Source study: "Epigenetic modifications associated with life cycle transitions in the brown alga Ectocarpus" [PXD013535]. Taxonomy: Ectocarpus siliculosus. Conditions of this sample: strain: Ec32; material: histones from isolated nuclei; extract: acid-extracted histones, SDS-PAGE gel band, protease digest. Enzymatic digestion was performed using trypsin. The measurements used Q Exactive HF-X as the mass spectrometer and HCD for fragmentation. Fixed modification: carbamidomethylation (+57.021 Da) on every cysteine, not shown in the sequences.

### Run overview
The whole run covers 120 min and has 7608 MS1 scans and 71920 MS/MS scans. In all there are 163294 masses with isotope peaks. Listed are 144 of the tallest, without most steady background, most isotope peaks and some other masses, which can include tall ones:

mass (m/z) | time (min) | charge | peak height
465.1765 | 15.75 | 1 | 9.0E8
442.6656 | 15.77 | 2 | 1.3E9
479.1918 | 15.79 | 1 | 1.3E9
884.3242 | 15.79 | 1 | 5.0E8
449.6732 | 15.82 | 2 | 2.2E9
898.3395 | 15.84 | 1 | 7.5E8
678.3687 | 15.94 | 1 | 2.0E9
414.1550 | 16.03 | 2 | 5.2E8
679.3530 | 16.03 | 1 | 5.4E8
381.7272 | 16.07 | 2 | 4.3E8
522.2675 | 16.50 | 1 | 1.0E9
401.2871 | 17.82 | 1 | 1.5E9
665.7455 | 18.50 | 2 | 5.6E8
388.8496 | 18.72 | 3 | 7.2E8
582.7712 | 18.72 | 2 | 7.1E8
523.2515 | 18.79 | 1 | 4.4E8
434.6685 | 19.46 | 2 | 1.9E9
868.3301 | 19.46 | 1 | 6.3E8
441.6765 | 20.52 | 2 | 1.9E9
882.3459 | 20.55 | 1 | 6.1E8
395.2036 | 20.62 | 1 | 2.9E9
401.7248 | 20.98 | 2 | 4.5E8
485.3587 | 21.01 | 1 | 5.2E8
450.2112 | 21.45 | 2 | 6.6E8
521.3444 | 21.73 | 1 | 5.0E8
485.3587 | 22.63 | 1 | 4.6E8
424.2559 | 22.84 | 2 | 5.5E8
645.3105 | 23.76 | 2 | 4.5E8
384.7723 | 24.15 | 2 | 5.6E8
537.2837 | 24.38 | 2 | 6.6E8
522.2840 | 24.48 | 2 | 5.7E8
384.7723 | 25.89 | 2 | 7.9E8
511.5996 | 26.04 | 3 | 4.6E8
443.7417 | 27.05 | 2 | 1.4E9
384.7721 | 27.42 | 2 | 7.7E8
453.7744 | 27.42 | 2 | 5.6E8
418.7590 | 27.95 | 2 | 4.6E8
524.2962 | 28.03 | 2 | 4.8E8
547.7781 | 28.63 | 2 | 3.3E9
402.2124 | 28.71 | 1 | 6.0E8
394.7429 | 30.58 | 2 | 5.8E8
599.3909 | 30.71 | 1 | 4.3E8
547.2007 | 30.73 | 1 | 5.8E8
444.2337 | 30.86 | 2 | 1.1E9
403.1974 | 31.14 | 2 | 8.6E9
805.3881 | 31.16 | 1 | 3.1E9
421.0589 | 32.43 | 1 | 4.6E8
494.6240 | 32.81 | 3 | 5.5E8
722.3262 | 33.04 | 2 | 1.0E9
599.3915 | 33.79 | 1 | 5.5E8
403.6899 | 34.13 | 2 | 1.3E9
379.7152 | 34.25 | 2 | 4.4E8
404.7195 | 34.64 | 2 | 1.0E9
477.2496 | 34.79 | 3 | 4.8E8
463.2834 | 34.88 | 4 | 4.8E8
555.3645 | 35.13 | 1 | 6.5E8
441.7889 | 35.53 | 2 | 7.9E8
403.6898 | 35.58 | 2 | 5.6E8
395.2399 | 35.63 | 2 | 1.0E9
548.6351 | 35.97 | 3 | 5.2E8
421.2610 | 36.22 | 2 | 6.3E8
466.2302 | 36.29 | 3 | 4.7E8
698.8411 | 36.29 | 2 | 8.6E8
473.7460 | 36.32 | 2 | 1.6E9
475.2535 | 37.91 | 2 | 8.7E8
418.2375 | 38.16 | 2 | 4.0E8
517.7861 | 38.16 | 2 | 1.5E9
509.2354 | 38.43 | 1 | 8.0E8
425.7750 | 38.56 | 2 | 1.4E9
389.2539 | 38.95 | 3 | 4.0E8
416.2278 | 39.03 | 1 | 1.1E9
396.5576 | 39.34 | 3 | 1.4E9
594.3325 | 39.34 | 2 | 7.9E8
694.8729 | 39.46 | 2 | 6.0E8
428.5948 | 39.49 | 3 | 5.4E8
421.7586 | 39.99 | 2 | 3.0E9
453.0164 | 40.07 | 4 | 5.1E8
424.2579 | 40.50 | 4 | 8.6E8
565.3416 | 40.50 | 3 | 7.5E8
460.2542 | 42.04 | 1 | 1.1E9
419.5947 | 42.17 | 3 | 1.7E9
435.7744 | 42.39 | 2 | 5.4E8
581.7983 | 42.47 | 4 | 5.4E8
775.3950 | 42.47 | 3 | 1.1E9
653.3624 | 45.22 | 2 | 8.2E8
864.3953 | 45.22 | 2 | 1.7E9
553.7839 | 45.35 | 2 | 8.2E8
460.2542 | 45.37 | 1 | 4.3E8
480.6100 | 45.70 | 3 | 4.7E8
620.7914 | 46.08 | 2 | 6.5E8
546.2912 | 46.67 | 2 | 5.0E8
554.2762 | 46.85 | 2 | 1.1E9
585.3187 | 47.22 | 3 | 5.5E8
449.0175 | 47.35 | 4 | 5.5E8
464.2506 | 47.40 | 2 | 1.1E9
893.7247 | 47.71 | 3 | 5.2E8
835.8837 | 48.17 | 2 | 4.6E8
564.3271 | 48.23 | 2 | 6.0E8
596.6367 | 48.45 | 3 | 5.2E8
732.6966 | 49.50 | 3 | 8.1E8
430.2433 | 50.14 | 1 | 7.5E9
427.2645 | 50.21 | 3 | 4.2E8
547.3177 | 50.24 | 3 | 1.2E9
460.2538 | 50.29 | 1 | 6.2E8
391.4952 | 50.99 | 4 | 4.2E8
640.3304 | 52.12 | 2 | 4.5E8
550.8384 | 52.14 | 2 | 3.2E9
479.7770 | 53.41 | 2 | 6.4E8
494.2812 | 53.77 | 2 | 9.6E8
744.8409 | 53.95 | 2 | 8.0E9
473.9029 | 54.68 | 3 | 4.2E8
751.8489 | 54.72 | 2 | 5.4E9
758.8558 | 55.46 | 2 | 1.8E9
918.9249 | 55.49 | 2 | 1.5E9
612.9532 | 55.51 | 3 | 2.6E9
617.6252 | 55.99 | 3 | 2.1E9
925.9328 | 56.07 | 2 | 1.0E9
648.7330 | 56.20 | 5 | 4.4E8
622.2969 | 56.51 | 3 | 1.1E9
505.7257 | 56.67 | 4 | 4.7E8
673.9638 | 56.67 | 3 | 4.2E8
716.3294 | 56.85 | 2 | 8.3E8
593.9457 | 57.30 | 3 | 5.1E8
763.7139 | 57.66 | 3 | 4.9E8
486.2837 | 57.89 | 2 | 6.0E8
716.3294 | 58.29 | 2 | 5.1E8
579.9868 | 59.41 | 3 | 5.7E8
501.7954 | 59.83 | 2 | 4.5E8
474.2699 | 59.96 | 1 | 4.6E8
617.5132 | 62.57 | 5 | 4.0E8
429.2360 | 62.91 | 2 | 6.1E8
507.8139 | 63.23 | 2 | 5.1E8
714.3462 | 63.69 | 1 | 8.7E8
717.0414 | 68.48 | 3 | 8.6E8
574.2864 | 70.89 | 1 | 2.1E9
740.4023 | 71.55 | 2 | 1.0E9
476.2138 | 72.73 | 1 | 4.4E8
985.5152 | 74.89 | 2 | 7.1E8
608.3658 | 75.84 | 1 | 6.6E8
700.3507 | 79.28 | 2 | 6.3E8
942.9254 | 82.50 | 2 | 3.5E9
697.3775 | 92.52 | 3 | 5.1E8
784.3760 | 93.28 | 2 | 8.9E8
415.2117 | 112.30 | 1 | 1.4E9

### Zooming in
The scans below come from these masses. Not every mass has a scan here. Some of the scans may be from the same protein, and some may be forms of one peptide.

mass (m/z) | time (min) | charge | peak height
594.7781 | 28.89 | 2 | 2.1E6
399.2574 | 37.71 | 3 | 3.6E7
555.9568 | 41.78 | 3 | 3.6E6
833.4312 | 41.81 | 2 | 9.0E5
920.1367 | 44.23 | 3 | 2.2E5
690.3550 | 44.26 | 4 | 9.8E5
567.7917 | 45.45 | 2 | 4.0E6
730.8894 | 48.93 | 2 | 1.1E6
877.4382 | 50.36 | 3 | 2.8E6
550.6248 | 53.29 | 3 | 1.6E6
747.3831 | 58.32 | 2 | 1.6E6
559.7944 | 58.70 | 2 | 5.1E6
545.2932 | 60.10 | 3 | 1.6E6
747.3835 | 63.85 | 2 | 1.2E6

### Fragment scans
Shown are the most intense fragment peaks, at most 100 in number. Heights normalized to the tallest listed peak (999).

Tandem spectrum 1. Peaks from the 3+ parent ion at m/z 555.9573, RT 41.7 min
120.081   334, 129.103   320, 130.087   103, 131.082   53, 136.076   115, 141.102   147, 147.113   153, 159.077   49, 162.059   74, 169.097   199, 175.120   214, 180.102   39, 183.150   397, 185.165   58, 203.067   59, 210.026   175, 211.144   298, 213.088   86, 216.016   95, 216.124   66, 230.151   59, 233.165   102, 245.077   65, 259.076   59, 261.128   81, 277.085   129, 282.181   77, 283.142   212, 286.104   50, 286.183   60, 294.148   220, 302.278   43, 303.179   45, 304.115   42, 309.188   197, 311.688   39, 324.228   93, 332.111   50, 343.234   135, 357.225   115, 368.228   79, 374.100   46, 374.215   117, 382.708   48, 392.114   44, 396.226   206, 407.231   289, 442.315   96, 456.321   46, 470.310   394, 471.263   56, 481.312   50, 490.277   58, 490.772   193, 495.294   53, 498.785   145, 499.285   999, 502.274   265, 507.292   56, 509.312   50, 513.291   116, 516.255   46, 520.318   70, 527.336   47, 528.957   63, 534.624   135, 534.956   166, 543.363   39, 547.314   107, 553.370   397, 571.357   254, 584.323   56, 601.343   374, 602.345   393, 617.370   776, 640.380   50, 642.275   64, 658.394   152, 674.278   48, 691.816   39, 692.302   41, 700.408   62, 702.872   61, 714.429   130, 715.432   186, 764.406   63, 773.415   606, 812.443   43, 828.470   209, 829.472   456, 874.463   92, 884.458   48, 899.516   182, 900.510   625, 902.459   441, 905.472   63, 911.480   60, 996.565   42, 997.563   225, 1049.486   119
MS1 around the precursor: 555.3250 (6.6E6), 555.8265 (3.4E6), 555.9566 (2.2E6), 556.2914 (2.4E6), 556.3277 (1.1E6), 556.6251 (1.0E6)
Proposed sequence: RVTITSDEM[Oxidation]PILM[Oxidation]K - 99%
Interpreted peaks: 120.081 (b2-NH3++) | 129.103 (y1-H2O) | 130.087 (y1-NH3) | 147.113 (y1) | 230.151 (y2-CH4SO) | 286.104 (internal TSD-H2O) | 286.183 (b5++) | 294.148 (y2) | 304.115 (internal TSD) | 309.188 (y5++) | 324.228 (internal PIL) | 332.111 (internal SDE) | 343.234 (y3-CH4SO) | 357.225 (b3) | 374.100 (internal DEM[Oxidation]-H2O) | 382.708 (y6++) | 392.114 (internal DEM[Oxidation]) | 407.231 (y3) | 442.315 (a4) | 456.321 (y4-CH4SO) | 470.310 (b4) | 471.263 (internal M[Oxidation]PIL) | 520.318 (y4) | 534.624 (precursor-CH4SO+++) | 534.956 (precursor-CH4SO+++ isotope) | 543.363 (a5) | 553.370 (y5-CH4SO) | 571.357 (b5) | 617.370 (y5) | 640.380 (b6-H2O) | 658.394 (b6) | 700.408 (y6-CH4SO) | 764.406 (y6) | 773.415 (b7) | 874.463 (a8) | 902.459 (b8) | 1049.486 (b9)
Likely co-fragmented peptide: LPANLVQAQR, 2+, precursor 555.32. Ions: 175.120 (y1) | 211.144 (b2) | 282.181 (b3) | 303.179 (y2) | 374.215 (y3) | 396.226 (b4) | 502.274 (y4) | 509.312 (b5) | 601.343 (y5) | 714.429 (y6) | 828.470 (y7) | 996.565 (y9)

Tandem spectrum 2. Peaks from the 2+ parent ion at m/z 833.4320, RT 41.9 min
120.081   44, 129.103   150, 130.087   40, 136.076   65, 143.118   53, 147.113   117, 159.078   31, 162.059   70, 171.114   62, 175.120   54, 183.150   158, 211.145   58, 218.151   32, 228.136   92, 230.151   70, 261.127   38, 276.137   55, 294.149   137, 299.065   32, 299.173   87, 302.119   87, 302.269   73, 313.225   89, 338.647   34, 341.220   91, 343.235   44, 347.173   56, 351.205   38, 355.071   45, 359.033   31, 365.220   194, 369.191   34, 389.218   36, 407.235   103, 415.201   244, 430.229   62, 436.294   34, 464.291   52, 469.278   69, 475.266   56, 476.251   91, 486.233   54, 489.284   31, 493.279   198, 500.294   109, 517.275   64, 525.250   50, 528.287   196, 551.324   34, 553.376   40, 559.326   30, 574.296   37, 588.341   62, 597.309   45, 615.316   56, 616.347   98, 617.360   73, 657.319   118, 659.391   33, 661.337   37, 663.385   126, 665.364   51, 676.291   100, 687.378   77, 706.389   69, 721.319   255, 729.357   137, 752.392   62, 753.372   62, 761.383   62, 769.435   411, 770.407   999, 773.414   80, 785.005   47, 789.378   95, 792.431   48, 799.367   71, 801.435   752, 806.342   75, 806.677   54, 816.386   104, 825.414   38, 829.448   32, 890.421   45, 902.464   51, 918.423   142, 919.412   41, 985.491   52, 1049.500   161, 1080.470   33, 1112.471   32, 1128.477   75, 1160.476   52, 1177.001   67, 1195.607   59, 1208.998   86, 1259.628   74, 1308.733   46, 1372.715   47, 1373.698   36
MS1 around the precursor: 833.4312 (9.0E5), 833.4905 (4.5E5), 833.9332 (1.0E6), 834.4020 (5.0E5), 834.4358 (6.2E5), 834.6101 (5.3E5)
The same neutral mass as scan 1, at another charge and at about the same time. Shared peaks include scan 1's b7, b8, b9, y1, y2, y3 and y5.
Proposed sequence: RVTITSDEM[Oxidation]PILM[Oxidation]K - 90%
Interpreted peaks: 129.103 (y1-H2O) | 130.087 (y1-NH3) | 147.113 (y1) | 230.151 (y2-CH4SO) | 276.137 (y2-H2O) | 294.149 (y2) | 343.235 (y3-CH4SO) | 407.235 (y3) | 525.250 (b9++) | 617.360 (y5) | 773.414 (b7) | 801.435 (precursor-CH4SO++) | 829.448 (y7-CH4SO) | 902.464 (b8) | 985.491 (b9-CH4SO) | 1049.500 (b9) | 1259.628 (b11) | 1372.715 (b12)

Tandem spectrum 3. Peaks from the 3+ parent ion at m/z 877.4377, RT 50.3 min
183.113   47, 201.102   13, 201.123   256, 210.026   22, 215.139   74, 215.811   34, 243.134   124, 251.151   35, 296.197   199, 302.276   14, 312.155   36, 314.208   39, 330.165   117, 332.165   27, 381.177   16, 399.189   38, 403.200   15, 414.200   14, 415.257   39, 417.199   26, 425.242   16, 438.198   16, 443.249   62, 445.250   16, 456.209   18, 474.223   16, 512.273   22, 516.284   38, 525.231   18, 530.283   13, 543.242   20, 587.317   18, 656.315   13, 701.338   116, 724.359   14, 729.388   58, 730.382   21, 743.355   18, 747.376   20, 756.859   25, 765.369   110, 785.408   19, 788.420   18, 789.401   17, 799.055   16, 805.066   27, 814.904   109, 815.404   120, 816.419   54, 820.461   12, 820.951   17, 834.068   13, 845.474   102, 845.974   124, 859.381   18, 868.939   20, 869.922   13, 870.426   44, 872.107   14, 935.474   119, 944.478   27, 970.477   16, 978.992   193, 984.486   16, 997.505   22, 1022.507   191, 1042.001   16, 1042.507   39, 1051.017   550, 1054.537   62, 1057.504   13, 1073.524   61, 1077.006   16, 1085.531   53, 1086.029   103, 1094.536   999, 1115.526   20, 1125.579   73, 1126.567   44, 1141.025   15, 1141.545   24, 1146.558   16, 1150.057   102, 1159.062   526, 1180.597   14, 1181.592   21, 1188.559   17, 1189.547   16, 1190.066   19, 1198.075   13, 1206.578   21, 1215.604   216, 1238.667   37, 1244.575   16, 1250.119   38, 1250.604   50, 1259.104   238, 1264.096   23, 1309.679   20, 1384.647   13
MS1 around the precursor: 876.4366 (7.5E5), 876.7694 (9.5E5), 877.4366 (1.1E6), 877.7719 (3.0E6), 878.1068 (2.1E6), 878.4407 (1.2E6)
Proposed sequence: ISLESGSSIQVQGRDEQSPSQLER - 99%
Interpreted peaks: 183.113 (b2-H2O) | 201.123 (b2) | 215.139 (internal LE-CO) | 243.134 (internal LE) | 296.197 (b3-H2O) | 312.155 (internal SLE-H2O) | 314.208 (b3) | 330.165 (internal SLE) | 415.257 (a4) | 417.199 (internal SLES) | 425.242 (b4-H2O) | 443.249 (b4) | 512.273 (b5-H2O) | 530.283 (b5) | 701.338 (y12++) | 729.388 (y6) | 743.355 (b8-H2O) | 756.859 (y13-NH3++) | 765.369 (y13++) | 814.904 (y14++) | 815.404 (y14++ isotope) | 816.419 (y7) | 869.922 (y15-H2O++) | 870.426 (y15-NH3++) | 935.474 (y16++) | 944.478 (y8) | 970.477 (y17-NH3++) | 978.992 (y17++) | 1022.507 (y18++) | 1042.507 (y19-NH3++) | 1051.017 (y19++) | 1073.524 (y9) | 1085.531 (y20-H2O++) | 1086.029 (y20-NH3++) | 1094.536 (y20++) | 1150.057 (y21-H2O++) | 1159.062 (y21++) | 1188.559 (y10) | 1215.604 (y22++) | 1250.119 (y23-H2O++) | 1250.604 (y23-NH3++) | 1259.104 (y23++) | 1384.647 (y12-NH3)

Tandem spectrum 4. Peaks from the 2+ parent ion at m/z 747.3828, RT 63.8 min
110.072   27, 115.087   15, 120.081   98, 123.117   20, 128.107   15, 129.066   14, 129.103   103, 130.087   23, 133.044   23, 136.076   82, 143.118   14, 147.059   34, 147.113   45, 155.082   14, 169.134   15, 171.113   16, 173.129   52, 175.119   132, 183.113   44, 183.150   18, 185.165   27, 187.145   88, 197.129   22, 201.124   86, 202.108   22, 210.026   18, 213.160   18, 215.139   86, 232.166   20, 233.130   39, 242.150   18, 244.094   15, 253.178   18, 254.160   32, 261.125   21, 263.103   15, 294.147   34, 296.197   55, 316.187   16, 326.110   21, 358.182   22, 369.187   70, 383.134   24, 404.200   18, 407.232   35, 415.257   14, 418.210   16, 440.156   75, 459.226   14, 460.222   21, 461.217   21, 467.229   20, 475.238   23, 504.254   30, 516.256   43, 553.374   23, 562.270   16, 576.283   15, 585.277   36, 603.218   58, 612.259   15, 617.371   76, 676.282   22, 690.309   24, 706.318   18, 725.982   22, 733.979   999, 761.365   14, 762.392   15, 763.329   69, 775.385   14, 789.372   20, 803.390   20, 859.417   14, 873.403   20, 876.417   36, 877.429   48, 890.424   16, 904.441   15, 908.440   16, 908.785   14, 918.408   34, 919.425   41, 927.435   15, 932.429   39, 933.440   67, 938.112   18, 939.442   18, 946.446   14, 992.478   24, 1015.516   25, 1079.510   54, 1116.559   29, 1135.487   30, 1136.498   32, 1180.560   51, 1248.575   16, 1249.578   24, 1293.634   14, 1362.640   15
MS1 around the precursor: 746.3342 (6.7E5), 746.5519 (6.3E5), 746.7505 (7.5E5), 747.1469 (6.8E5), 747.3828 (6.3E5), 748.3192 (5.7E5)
Relative to scan 2, the neutral mass is about 172.10 Da lighter. Shared peaks include scan 2's y1, y2, y3 and y5.
Proposed sequence: VTITSDEMPILM[Oxidation]K - 90%
Interpreted peaks: 129.103 (y1-H2O) | 130.087 (y1-NH3) | 147.113 (y1) | 173.129 (a2) | 183.113 (b2-H2O) | 201.124 (b2) | 294.147 (y2) | 296.197 (b3-H2O) | 407.232 (y3) | 415.257 (b4) | 553.374 (y5-CH4SO) | 617.371 (y5) | 992.478 (y8) | 1015.516 (y9-CH4SO) | 1079.510 (y9) | 1116.559 (y10-CH4SO) | 1180.560 (y10) | 1293.634 (y11)
Likely co-fragmented peptide: KGVQDSEEFDLIIGSDGANSR, 3+, precursor 746.36. Ions: 175.119 (y1) | 504.254 (y5) | 763.329 (y8) | 876.417 (y9) | 1135.487 (b10) | 1248.575 (b11)

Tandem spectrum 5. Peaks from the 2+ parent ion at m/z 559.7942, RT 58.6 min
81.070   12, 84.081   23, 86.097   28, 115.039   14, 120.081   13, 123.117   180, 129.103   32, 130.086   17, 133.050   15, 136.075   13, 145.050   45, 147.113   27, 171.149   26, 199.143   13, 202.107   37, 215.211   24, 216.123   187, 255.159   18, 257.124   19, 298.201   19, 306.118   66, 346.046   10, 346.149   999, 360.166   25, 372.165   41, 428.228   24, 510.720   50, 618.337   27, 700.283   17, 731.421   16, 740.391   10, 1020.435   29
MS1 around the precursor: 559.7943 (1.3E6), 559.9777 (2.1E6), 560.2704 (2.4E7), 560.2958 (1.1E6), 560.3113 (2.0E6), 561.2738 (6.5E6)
Proposed sequence: AANMICAVLR - 90%
Interpreted peaks: 86.097 (Imm-L/I) | 257.124 (b3) | 618.337 (y5) | 731.421 (y6)

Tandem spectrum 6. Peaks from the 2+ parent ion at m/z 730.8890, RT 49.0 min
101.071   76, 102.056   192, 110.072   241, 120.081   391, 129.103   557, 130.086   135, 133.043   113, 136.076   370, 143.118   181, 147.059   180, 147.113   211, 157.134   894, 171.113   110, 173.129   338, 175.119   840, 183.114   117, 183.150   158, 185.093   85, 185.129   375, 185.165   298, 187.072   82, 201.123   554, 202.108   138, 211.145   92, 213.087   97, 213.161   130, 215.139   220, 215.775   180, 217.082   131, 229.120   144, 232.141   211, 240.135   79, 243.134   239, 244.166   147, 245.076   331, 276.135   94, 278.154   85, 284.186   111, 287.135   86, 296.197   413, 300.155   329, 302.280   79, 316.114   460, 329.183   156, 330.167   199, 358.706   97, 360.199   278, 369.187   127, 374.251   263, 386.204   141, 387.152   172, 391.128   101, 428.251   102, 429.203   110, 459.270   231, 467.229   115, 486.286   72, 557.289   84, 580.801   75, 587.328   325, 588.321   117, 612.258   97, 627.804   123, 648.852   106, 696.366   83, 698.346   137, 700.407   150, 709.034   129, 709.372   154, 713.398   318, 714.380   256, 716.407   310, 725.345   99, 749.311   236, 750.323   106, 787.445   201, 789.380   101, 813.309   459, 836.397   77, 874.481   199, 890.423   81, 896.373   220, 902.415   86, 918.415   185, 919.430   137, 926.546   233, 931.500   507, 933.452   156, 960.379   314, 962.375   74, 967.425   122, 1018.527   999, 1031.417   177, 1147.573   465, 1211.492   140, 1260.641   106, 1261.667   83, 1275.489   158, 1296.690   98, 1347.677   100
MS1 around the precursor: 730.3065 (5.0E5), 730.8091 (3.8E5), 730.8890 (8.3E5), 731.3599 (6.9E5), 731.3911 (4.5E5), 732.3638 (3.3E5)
Proposed sequence: ISLESGSSIQVQGR - 99%
Interpreted peaks: 101.071 (Imm-Q) | 102.056 (Imm-E) | 173.129 (a2) | 175.119 (y1) | 183.114 (b2-H2O) | 201.123 (b2) | 232.141 (y2) | 296.197 (b3-H2O) | 329.183 (internal SIQ) | 330.167 (internal SLE) | 360.199 (y3) | 428.251 (internal SIQV) | 459.270 (y4) | 587.328 (y5) | 700.407 (y6) | 787.445 (y7) | 874.481 (y8) | 931.500 (y9) | 1018.527 (y10) | 1147.573 (y11) | 1260.641 (y12) | 1347.677 (y13)

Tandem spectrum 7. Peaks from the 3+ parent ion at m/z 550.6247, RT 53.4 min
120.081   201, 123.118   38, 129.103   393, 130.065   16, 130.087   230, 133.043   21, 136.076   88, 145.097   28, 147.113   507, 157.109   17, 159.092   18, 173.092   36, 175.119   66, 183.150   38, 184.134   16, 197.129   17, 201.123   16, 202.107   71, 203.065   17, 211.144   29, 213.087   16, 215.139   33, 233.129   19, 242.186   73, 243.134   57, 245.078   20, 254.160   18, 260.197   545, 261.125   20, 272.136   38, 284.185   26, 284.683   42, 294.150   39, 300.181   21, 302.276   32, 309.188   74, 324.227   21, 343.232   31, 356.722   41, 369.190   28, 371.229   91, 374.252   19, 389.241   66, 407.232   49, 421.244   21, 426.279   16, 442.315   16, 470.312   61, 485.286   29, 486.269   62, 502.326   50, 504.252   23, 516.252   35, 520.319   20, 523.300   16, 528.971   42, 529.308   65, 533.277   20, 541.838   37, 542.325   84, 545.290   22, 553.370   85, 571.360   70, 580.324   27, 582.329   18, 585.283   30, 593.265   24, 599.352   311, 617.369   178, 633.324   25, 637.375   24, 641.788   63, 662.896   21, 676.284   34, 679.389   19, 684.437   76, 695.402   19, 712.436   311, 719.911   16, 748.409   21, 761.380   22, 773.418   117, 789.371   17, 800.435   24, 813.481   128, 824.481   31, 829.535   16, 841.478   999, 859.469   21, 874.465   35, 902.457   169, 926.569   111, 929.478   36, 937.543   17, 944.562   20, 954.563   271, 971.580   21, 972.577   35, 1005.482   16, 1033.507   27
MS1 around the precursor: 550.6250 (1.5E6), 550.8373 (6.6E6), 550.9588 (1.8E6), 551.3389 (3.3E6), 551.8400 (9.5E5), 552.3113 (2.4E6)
Relative to scan 2, the neutral mass is about 16.00 Da lighter. Shared peaks include scan 2's b7, b8, y1, y2, y3 and y5. Moved by the same mass: scan 2's b9 to 1033.507.
Proposed sequence: RVTITSDEMPILM[Oxidation]K - 99%
Interpreted peaks: 129.103 (y1-H2O) | 130.087 (y1-NH3) | 147.113 (y1) | 294.150 (y2) | 309.188 (y5++) | 324.227 (internal PIL) | 343.232 (y3-CH4SO) | 407.232 (y3) | 442.315 (a4) | 470.312 (b4) | 520.319 (y4) | 553.370 (y5-CH4SO) | 571.360 (b5) | 617.369 (y5) | 748.409 (y6) | 773.418 (b7) | 874.465 (a8) | 902.457 (b8) | 1033.507 (b9)
Likely co-fragmented peptide: RDTLLLELK, 2+, precursor 550.84. Ions: 260.197 (y2) | 272.136 (b2) | 389.241 (y3) | 486.269 (b4) | 502.326 (y4) | 599.352 (b5) | 712.436 (b6) | 841.478 (b7) | 944.562 (y8) | 954.563 (b8)

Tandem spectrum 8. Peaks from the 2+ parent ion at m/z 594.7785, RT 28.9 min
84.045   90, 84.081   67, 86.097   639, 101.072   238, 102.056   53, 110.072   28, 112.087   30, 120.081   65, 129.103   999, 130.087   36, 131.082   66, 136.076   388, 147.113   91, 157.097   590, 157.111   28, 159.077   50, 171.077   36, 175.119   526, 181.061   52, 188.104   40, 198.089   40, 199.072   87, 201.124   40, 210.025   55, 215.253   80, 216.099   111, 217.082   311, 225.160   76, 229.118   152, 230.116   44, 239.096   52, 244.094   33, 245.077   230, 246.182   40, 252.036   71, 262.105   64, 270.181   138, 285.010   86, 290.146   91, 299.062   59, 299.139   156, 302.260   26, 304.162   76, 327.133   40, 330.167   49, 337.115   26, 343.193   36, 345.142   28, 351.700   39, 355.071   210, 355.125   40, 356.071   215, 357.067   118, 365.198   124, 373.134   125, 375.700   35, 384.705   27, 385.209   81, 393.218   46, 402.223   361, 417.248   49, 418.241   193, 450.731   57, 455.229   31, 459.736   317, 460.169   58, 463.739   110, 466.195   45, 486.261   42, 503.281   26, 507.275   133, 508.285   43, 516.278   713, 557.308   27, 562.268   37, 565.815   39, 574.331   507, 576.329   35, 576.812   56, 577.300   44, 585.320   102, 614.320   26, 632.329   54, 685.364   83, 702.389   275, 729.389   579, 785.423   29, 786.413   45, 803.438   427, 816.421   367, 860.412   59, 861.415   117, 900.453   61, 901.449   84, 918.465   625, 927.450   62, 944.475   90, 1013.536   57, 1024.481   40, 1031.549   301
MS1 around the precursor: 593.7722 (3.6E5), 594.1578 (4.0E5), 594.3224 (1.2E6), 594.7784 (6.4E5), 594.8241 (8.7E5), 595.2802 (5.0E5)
Compared with scan 3, the neutral mass is about 1441.75 Da lighter. Shared peaks include scan 3's y6, y7 and y8.
Proposed sequence: DEQSPSQLER - 99%
Interpreted peaks: 84.045 (Imm-E-H2O) | 86.097 (Imm-L/I) | 101.072 (Imm-Q) | 102.056 (Imm-E) | 112.087 (Imm-R-NH3) | 175.119 (y1) | 217.082 (a2) | 245.077 (b2) | 304.162 (y2) | 345.142 (a3) | 355.125 (b3-H2O) | 365.198 (y6++) | 373.134 (b3) | 417.248 (y3) | 460.169 (b4) | 463.739 (y8-H2O++) | 614.320 (y5-H2O) | 632.329 (y5) | 729.389 (y6) | 816.421 (y7) | 927.450 (y8-NH3) | 944.475 (y8)
Likely co-fragmented peptide: GVLDTQGVKDR, 2+, precursor 594.32. Ions: 157.097 (b2) | 270.181 (b3) | 290.146 (y2) | 385.209 (b4) | 418.241 (y3) | 574.331 (y5) | 702.389 (y6) | 803.438 (y7) | 918.465 (y8) | 1031.549 (y9)

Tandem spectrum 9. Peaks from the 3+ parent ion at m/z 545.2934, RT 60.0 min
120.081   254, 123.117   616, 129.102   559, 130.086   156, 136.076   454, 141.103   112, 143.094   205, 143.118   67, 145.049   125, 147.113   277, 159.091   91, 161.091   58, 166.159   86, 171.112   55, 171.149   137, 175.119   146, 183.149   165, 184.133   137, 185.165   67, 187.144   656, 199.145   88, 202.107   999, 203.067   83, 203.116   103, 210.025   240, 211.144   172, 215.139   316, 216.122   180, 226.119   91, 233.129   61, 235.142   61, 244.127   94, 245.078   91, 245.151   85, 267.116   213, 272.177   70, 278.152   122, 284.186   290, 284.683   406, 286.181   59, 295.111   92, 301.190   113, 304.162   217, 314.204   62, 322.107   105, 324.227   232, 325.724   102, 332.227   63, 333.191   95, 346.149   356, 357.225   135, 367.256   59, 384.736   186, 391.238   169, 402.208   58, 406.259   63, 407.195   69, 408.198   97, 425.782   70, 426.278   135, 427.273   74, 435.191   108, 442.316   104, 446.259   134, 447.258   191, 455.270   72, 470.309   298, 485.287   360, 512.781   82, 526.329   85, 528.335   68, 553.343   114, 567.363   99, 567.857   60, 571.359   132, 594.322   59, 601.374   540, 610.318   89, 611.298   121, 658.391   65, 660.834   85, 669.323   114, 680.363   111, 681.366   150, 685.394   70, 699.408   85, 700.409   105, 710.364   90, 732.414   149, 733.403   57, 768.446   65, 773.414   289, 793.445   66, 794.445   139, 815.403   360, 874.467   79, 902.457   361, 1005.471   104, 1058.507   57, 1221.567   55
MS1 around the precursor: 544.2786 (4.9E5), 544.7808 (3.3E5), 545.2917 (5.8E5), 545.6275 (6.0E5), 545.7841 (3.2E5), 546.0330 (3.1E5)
Compared with scan 7, this peptide measures about 15.99 Da lighter. Recurring here: scan 7's b4, b5, b7, b8 and y1. Moved by the same mass, divided by the ion's charge: that scan's y2 to 278.152, y3 to 391.238, y5 to 601.374, y5++ to 301.190, y6 to 732.414.
Proposed sequence: RVTITSDEMPILMK - 99%
Interpreted peaks: 120.081 (b2-NH3++) | 129.102 (y1-H2O) | 130.086 (y1-NH3) | 147.113 (y1) | 278.152 (y2) | 286.181 (b5++) | 301.190 (y5++) | 357.225 (b3) | 391.238 (y3) | 442.316 (a4) | 470.309 (b4) | 553.343 (b5-H2O) | 571.359 (b5) | 601.374 (y5) | 658.391 (b6) | 732.414 (y6) | 773.414 (b7) | 874.467 (a8) | 902.457 (b8)
Likely co-fragmented peptide: M[Oxidation]FLSFPTTK, 2+, precursor 544.28. Ions: 295.111 (b2) | 408.198 (b3) | 446.259 (y4) | 680.363 (y6) | 793.445 (y7)

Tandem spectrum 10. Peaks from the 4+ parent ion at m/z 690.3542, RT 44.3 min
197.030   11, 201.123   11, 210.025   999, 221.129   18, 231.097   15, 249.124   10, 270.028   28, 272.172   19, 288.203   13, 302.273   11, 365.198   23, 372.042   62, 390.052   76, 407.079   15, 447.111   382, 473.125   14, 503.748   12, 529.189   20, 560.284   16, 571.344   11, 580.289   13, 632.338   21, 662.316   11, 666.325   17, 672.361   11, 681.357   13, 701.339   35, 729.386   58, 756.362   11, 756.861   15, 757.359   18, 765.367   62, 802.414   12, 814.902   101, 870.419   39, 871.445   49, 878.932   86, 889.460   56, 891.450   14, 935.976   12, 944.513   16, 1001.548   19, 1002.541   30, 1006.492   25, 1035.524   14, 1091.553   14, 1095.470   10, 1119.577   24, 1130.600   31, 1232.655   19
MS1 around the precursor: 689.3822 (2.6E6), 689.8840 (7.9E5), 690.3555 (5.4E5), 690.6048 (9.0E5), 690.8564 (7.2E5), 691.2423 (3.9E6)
Compared with scan 3, the neutral mass is about 128.10 Da heavier. Recurring here: scan 3's y6, y12++, y13++ and y14++. Moved by the same mass: that scan's b4 to 571.344 (b5 here).
Proposed sequence: KISLESGSSIQVQGRDEQSPSQLER - 90%
Interpreted peaks: 365.198 (y6++) | 571.344 (b5) | 632.338 (y5) | 701.339 (y12++) | 729.386 (y6) | 756.362 (y13-H2O++) | 756.861 (y13-NH3++) | 757.359 (y13-NH3++ isotope) | 765.367 (y13++) | 814.902 (y14++) | 870.419 (y15-NH3++) | 871.445 (b9-H2O) | 878.932 (y15++) | 889.460 (b9) | 1002.541 (b10) | 1130.600 (b11)

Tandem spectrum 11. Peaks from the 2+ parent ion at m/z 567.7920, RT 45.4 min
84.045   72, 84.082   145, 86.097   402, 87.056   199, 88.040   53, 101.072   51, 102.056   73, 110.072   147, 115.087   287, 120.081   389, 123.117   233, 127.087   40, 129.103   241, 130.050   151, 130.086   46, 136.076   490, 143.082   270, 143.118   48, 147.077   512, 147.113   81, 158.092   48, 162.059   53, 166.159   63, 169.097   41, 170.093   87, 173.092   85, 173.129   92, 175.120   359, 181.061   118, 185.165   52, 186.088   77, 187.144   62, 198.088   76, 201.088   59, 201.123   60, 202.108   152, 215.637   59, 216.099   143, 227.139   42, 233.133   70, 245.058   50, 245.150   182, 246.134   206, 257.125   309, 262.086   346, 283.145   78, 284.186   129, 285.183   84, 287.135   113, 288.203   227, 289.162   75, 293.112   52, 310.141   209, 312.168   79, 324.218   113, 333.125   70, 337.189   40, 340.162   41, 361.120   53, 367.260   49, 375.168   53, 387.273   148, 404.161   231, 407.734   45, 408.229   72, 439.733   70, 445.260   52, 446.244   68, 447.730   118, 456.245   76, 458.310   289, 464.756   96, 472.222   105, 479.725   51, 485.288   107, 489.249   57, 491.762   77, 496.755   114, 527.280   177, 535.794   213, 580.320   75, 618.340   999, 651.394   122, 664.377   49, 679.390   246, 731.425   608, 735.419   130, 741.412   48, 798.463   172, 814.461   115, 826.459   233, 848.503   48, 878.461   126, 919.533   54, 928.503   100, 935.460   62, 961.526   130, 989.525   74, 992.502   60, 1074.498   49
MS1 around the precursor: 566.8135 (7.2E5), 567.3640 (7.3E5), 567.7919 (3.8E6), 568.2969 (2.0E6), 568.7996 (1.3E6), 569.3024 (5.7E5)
Relative to scan 5, this peptide measures about 16.00 Da heavier. Recurring here: scan 5's b3, y5 and y6.
Proposed sequence: AANM[Oxidation]ICAVLR - 99%
Interpreted peaks: 86.097 (Imm-L/I) | 87.056 (Imm-N) | 115.087 (a2) | 143.082 (b2) | 158.092 (y1-NH3) | 175.120 (y1) | 257.125 (b3) | 288.203 (y2) | 333.125 (internal ANM[Oxidation]) | 340.162 (b4-CH4SO) | 375.168 (internal NM[Oxidation]I) | 387.273 (y3) | 404.161 (b4) | 407.734 (y7-CH4SO++) | 439.733 (y7++) | 458.310 (y4) | 464.756 (y8-CH4SO++) | 496.755 (y8++) | 535.794 (precursor-CH4SO++) | 618.340 (y5) | 731.425 (y6) | 814.461 (y7-CH4SO) | 878.461 (y7) | 928.503 (y8-CH4SO) | 992.502 (y8)

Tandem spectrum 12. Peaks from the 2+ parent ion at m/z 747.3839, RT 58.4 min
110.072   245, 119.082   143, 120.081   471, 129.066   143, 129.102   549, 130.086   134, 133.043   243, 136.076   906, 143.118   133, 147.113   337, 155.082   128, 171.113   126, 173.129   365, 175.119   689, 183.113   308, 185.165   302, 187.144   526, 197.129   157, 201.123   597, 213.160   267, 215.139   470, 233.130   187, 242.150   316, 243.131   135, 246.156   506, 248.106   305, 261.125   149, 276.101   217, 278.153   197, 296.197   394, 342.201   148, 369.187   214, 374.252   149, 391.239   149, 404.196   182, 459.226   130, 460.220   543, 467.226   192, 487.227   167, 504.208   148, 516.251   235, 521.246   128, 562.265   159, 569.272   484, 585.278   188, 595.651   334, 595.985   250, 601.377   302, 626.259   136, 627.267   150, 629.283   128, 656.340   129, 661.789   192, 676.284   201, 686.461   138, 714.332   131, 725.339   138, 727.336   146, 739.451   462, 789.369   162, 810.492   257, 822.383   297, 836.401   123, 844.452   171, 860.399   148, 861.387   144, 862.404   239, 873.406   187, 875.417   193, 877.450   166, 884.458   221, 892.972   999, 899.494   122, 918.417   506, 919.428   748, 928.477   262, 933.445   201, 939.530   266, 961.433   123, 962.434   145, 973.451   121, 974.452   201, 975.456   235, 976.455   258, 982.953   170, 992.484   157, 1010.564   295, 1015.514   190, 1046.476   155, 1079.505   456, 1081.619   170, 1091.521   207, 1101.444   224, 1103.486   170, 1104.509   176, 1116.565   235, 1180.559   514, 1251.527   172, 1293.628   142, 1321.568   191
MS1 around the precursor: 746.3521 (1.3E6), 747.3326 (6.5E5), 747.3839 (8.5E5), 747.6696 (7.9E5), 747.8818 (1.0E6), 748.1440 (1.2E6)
The same precursor as scan 4, but 5 min earlier. A modification may sit on another residue here, which would move the fragments between the two sites. Recurring here: that scan's b2, y1, y8, y9, y10 and y11.
Proposed sequence: VTITSDEM[Oxidation]PILMK - 99%
Interpreted peaks: 129.102 (y1-H2O) | 130.086 (y1-NH3) | 147.113 (y1) | 173.129 (a2) | 183.113 (b2-H2O) | 201.123 (b2) | 261.125 (y2-NH3) | 278.153 (y2) | 296.197 (b3-H2O) | 391.239 (y3) | 601.377 (y5) | 877.450 (y7) | 928.477 (y8-CH4SO) | 974.452 (y8-H2O) | 975.456 (y8-NH3) | 976.455 (y8-NH3 isotope) | 992.484 (y8) | 1015.514 (y9-CH4SO) | 1079.505 (y9) | 1116.565 (y10-CH4SO) | 1180.559 (y10) | 1293.628 (y11)
Likely co-fragmented peptide: VLEAAAEAPVASPLR, 2+, precursor 747.42. Ions: 175.119 (y1) | 213.160 (b2) | 342.201 (b3) | 739.451 (y7) | 939.530 (y9) | 1010.564 (y10)

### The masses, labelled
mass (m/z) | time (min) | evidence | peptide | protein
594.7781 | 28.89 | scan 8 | DEQSPSQLER | K Homology domain-containing protein (D8LLL1)
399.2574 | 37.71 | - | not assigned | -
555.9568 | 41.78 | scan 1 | RVTITSDEM[Oxidation]PILM[Oxidation]K | K Homology domain-containing protein (D8LLL1)
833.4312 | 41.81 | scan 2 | RVTITSDEM[Oxidation]PILM[Oxidation]K | K Homology domain-containing protein (D8LLL1)
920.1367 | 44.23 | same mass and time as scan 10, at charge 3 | KISLESGSSIQVQGRDEQSPSQLER | K Homology domain-containing protein (D8LLL1)
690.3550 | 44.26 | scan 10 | KISLESGSSIQVQGRDEQSPSQLER | K Homology domain-containing protein (D8LLL1)
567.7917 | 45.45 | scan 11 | AANM[Oxidation]ICAVLR | K Homology domain-containing protein (D8LLL1)
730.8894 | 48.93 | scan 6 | ISLESGSSIQVQGR | K Homology domain-containing protein (D8LLL1)
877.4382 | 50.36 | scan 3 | ISLESGSSIQVQGRDEQSPSQLER | K Homology domain-containing protein (D8LLL1)
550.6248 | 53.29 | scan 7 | RVTITSDEMPILM[Oxidation]K | K Homology domain-containing protein (D8LLL1)
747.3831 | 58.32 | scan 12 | VTITSDEM[Oxidation]PILMK | K Homology domain-containing protein (D8LLL1)
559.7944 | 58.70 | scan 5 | AANMICAVLR | K Homology domain-containing protein (D8LLL1)
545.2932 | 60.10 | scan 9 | RVTITSDEMPILMK | K Homology domain-containing protein (D8LLL1)
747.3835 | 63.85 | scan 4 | VTITSDEMPILM[Oxidation]K | K Homology domain-containing protein (D8LLL1)

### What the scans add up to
- Scans 1, 2, 3, 4, 5, 6, 7, 8, 9, 10, 11 and 12: 7 peptides of K Homology domain-containing protein (Esi_0037_0044, D8LLL1). These scans cover residues 595-643 of its 762 residues.